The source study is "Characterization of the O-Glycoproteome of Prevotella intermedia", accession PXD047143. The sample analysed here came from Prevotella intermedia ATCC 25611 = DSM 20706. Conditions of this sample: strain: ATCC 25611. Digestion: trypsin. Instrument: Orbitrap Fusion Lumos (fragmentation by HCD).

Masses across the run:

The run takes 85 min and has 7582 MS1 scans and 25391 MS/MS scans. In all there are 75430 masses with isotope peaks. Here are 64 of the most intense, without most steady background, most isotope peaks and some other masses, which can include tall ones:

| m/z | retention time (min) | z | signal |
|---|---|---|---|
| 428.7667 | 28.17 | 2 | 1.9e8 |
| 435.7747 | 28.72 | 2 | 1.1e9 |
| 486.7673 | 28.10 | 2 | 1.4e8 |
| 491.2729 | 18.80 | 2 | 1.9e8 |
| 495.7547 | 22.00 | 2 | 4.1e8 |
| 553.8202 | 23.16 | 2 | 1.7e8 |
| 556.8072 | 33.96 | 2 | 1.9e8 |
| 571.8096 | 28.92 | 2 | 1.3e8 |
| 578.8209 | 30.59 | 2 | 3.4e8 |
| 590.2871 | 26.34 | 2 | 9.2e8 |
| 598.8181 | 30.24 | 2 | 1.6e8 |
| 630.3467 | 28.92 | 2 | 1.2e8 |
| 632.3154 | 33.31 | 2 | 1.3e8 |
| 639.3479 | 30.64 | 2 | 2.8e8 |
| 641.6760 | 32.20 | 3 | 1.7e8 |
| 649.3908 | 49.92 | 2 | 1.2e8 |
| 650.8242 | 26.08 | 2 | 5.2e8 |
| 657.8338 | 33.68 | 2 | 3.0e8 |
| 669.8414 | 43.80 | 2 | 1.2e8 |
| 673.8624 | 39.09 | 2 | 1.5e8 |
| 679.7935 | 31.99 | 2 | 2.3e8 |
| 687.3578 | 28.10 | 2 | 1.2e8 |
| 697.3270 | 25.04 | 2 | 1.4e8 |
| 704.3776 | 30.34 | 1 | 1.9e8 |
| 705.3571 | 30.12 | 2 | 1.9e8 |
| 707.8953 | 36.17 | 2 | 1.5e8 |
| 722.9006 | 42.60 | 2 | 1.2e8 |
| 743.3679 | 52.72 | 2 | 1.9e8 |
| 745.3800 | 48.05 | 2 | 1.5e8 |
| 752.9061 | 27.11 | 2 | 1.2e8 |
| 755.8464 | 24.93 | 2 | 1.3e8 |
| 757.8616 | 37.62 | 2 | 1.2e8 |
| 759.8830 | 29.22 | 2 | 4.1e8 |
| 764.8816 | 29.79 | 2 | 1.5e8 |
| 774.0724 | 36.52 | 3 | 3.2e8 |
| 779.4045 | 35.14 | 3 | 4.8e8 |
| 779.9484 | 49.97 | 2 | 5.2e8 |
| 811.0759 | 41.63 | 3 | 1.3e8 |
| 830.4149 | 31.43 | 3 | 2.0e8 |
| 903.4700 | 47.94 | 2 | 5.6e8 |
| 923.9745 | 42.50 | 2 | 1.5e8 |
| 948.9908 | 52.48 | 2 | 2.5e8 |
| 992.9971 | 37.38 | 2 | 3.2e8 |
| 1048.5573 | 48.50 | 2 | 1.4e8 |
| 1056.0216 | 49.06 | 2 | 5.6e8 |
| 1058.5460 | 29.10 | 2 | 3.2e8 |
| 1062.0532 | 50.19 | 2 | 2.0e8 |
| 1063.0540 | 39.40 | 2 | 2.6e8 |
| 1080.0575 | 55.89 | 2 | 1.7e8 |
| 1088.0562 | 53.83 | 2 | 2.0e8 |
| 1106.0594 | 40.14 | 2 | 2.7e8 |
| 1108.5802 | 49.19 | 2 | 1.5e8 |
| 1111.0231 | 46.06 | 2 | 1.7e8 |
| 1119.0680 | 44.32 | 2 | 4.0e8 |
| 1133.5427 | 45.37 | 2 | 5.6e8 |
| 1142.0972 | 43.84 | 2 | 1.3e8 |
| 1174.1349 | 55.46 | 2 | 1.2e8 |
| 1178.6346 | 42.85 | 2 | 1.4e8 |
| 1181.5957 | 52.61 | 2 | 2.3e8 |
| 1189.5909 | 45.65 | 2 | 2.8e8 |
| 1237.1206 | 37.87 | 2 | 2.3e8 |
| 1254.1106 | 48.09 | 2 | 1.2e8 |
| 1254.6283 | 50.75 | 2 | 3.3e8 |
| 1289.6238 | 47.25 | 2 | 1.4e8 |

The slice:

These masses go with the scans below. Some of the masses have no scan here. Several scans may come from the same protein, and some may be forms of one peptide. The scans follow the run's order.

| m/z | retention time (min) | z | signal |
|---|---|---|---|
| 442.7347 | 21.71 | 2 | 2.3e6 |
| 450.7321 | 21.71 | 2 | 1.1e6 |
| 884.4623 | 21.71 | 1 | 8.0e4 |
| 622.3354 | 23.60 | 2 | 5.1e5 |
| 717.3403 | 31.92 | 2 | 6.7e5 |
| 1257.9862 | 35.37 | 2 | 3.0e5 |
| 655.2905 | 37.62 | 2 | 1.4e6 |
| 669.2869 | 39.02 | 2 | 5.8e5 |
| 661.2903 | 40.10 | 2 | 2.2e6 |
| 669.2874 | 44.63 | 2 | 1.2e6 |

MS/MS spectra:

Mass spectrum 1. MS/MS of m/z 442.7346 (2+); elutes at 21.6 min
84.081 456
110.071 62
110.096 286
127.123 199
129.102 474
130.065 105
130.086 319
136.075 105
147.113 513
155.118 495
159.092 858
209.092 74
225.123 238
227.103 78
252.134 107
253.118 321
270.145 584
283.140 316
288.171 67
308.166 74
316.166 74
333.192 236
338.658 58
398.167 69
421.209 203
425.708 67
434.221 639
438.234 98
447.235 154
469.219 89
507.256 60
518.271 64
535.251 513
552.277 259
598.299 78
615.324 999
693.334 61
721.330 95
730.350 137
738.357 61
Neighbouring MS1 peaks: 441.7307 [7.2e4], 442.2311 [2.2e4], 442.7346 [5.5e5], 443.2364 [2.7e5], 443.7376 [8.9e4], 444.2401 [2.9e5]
Assignment: [Delta:H(2)C(2)]-KDPANWK
Confidence in the match: 90%
What each peak is:
- y_1, 147.113
- y_2, 333.192
- y_3, 447.235
- y_4, 518.271
- y_5, 615.324
- y_5^2, 308.166
- y_6, 730.350
- b_1, 155.118
- b_2, 270.145
- b_4, 438.234
- b_5, 552.277
- b_6, 738.357
- y_1-H2O, 129.102
- y_1-NH3, 130.086
- y_2-NH3, 316.166
- y_5-NH3, 598.299
- b_2-H2O, 252.134
- b_2-NH3, 253.118
- b_4-NH3, 421.209
- b_5-NH3, 535.251
- b_6-NH3, 721.330
- a_1, 127.123
- precursor-NH3^2, 434.221
- internal-PAN, 283.140
- internal-DPAN, 398.167
- internal-PANW, 469.219
- imm(K-NH3), 84.081
- imm(W), 159.092

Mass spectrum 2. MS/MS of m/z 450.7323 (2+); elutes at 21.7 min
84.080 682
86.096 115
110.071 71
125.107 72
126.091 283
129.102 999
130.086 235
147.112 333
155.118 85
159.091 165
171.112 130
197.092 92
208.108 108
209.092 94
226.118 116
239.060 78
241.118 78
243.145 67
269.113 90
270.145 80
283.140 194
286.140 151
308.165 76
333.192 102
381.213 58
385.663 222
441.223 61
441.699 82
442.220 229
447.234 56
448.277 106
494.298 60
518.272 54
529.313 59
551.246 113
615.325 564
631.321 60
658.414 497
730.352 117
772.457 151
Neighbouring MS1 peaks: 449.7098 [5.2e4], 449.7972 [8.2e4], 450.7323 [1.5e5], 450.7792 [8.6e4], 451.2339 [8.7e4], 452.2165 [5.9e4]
Compared with scan 1, this peptide measures about 16.00 Da heavier. The peaks in common include scan 1's y_1, y_2, y_3, y_4, y_5, y_5^2 and y_6. Shifted by that mass: that scan's b_1 to 171.112, b_2 to 286.140.
Assignment: [Acetyl]-KDPANWK
Confidence in the match: 90%
What each peak is:
- y_1, 147.112
- y_2, 333.192
- y_3, 447.234
- y_4, 518.272
- y_5, 615.325
- y_5^2, 308.165
- y_6, 730.352
- b_1, 171.112
- b_2, 286.140
- y_1-H2O, 129.102
- y_1-NH3, 130.086
- b_2-NH3, 269.113
- b_5-NH3, 551.246
- precursor-NH3^2, 442.220
- internal-PAN, 283.140
- imm(K-NH3), 84.080
- imm(W), 159.091

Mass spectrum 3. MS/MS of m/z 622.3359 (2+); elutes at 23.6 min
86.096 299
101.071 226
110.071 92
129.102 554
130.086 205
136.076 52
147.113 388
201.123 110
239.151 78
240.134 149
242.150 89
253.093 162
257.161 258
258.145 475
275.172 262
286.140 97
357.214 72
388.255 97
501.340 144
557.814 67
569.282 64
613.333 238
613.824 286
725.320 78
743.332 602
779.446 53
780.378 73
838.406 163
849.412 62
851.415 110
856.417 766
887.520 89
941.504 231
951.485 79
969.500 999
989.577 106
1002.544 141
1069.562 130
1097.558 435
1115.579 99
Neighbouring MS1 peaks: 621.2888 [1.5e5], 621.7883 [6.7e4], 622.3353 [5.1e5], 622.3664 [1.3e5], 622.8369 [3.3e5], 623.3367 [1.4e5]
Assignment: EVNREDLLQK
Confidence in the match: 99%
What each peak is:
- y_1, 147.113
- y_2, 275.172
- y_3, 388.255
- y_4, 501.340
- y_9^2, 557.814
- b_6, 743.332
- b_7, 856.417
- b_8, 969.500
- b_9, 1097.558
- y_1-H2O, 129.102
- y_1-NH3, 130.086
- y_2-H2O, 257.161
- y_2-NH3, 258.145
- b_6-H2O, 725.320
- b_7-H2O, 838.406
- b_8-H2O, 951.485
- a_2, 201.123
- a_8, 941.504
- a_9, 1069.562
- precursor-H2O^2, 613.333
- precursor-NH3^2, 613.824
- internal-LQ, 242.150
- imm(L/I), 86.096
- imm(Q), 101.071

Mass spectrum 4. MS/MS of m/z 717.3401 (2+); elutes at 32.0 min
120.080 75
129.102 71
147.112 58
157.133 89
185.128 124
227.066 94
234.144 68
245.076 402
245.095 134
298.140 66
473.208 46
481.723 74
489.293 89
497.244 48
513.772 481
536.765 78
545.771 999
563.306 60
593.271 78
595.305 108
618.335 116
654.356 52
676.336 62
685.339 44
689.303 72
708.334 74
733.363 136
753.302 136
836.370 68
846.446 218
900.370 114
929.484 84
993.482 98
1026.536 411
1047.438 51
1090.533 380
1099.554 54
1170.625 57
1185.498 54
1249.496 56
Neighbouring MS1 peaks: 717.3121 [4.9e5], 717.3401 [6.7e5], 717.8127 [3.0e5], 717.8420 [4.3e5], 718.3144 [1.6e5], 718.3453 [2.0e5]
Assignment: EDVPM[Oxidation]LDEWRK
Confidence in the match: 99%
What each peak is:
- y_1, 147.112
- y_3, 489.293
- y_4, 618.335
- y_5, 733.363
- y_6, 846.446
- y_7, 993.482
- y_7^2, 497.244
- y_8, 1090.533
- y_8^2, 545.771
- y_9^2, 595.305
- b_2, 245.076
- y_1-H2O, 129.102
- y_7-CH4SO, 929.484
- y_8-CH4SO, 1026.536
- y_8-CH4SO^2, 513.772
- y_8-H2O^2, 536.765
- y_9-CH4SO^2, 563.306
- b_2-H2O, 227.066
- precursor-CH4SO^2, 685.339
- precursor-H2O^2, 708.334
- internal-PM[Oxidation], 245.095
- internal-PM[Oxidation]LD, 473.208

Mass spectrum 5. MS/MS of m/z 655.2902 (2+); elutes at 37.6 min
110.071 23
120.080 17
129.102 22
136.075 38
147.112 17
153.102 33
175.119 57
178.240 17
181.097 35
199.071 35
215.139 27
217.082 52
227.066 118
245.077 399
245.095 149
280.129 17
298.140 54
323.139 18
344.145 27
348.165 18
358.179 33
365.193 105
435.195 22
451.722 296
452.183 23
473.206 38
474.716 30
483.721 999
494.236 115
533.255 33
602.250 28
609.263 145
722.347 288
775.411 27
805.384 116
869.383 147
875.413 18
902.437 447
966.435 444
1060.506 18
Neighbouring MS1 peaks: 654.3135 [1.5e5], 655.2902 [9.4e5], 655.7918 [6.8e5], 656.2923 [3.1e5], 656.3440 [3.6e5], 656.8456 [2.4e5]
Relative to scan 4, the neutral mass is about 124.10 Da lighter. Shared peaks include that scan's b_2. Moved by the same mass: scan 4's y_3 to 365.193 (y_2 here), y_4 to 494.236 (y_3 here), y_5 to 609.263 (y_4 here), y_6 to 722.347 (y_5 here), y_7 to 869.383 (y_6 here).
Assignment: EDVPM[Oxidation]LDEW[Trp->Kynurenin]R
Confidence in the match: 90%
What each peak is:
- y_1, 175.119
- y_2, 365.193
- y_3, 494.236
- y_4, 609.263
- y_5, 722.347
- y_6, 869.383
- y_6^2, 435.195
- y_7, 966.435
- y_7^2, 483.721
- y_8^2, 533.255
- b_2, 245.077
- b_3, 344.145
- y_2-NH3, 348.165
- y_6-CH4SO, 805.384
- y_7-CH4SO, 902.437
- y_7-CH4SO^2, 451.722
- y_7-H2O^2, 474.716
- b_2-H2O, 227.066
- a_2, 217.082
- internal-PM[Oxidation], 245.095
- internal-PM[Oxidation]L, 358.179
- internal-PM[Oxidation]LD, 473.206
- internal-PM[Oxidation]LDE, 602.250

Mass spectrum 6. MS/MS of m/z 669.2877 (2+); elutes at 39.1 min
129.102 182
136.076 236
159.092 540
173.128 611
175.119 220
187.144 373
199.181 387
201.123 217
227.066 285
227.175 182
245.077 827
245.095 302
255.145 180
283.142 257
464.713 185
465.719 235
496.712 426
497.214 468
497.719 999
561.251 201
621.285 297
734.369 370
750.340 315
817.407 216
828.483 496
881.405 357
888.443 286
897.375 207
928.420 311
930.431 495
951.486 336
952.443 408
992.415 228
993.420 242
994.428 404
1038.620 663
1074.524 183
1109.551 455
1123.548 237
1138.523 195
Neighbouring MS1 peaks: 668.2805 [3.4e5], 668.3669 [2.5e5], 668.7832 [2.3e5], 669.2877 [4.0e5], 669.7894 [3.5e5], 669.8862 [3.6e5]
Compared with scan 5, this peptide measures about 27.99 Da heavier. The peaks in common include scan 5's b_2 and y_1. Moved by the same mass, divided by the ion's charge: that scan's y_5 to 750.340, y_6 to 897.375, y_7 to 994.428, y_7^2 to 497.719.
Assignment: EDVPM[Oxidation]LDEW[Dioxidation]R
Confidence in the match: 85%
Next best: another sequence or form [15%]
What each peak is:
- y_1, 175.119
- y_5, 750.340
- y_6, 897.375
- y_7, 994.428
- y_7^2, 497.719
- b_2, 245.077
- y_7-CH4SO, 930.431
- y_7-CH4SO^2, 465.719
- b_2-H2O, 227.066
- imm(W), 159.092

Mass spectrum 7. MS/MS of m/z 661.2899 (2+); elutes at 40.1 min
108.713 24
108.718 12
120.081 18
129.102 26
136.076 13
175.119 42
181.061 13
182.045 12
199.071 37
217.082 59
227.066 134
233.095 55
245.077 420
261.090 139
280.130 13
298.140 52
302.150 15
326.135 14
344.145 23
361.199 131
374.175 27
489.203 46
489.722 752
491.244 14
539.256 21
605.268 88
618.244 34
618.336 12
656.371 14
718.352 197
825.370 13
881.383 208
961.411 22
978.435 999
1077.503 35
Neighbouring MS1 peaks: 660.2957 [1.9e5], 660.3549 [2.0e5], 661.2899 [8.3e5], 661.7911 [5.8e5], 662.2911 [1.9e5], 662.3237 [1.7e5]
Against scan 6, this peptide measures about 16.00 Da lighter. Shared peaks include that scan's b_2 and y_1. Moved by the same mass, divided by the ion's charge: that scan's y_6 to 881.383, y_7 to 978.435, y_7^2 to 489.722.
Assignment: EDVPM[Dioxidation]LDEWR
Confidence in the match: 90%
What each peak is:
- y_1, 175.119
- y_2, 361.199
- y_4, 605.268
- y_5, 718.352
- y_6, 881.383
- y_7, 978.435
- y_7^2, 489.722
- y_8, 1077.503
- y_8^2, 539.256
- b_2, 245.077
- b_3, 344.145
- y_7-NH3, 961.411
- b_2-H2O, 227.066
- b_3-H2O, 326.135
- a_2, 217.082
- internal-PM[Dioxidation]-CO, 233.095
- internal-PM[Dioxidation], 261.090
- internal-PM[Dioxidation]L, 374.175
- internal-PM[Dioxidation]LD, 489.203
- internal-PM[Dioxidation]LDE, 618.244

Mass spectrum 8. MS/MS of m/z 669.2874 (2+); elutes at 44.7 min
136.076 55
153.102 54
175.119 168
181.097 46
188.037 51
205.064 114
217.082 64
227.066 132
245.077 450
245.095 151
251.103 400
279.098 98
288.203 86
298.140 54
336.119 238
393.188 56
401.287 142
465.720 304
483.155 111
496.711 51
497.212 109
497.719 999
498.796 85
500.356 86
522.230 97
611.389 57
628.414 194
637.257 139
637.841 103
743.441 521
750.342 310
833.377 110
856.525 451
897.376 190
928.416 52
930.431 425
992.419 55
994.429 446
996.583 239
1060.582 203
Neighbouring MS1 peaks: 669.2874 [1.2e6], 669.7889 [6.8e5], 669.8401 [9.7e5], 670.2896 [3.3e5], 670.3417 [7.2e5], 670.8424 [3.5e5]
The same precursor as scan 6, but 6 min later. Shared peaks include scan 6's b_2, y_1, y_5, y_6, y_7 and y_7^2.
Assignment: EDVPM[Oxidation]LDEW[Dioxidation]R
Confidence in the match: 90%
What each peak is:
- y_1, 175.119
- y_2, 393.188
- y_3, 522.230
- y_4, 637.257
- y_5, 750.342
- y_6, 897.376
- y_7, 994.429
- y_7^2, 497.719
- b_2, 245.077
- y_6-CH4SO, 833.377
- y_7-CH4SO, 930.431
- y_7-CH4SO^2, 465.720
- b_2-H2O, 227.066
- a_2, 217.082

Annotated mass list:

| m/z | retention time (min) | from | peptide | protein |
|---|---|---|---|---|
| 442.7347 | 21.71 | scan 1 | [Delta:H(2)C(2)]-KDPANWK | pyrE |
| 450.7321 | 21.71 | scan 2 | [Acetyl]-KDPANWK | pyrE |
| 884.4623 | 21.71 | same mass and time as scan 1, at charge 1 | [Delta:H(2)C(2)]-KDPANWK | pyrE |
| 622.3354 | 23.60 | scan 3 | EVNREDLLQK | Biotin--[acetyl-CoA-carboxylase] ligase (A0A2G8I379) |
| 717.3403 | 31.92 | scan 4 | EDVPM[Oxidation]LDEWRK | pyrE |
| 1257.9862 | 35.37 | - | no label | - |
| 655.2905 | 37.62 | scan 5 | EDVPM[Oxidation]LDEW[Trp->Kynurenin]R | pyrE |
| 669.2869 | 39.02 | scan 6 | EDVPM[Oxidation]LDEW[Dioxidation]R | pyrE |
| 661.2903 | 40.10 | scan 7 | EDVPM[Dioxidation]LDEWR | pyrE |
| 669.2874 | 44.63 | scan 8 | EDVPM[Oxidation]LDEW[Dioxidation]R | pyrE |

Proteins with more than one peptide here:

- Scans 1, 2, 4, 5, 6, 7 and 8: 3 peptides of Orotate phosphoribosyltransferase (pyrE, A0A0H5B1T6). These scans cover residues 193-209 of its 210 residues.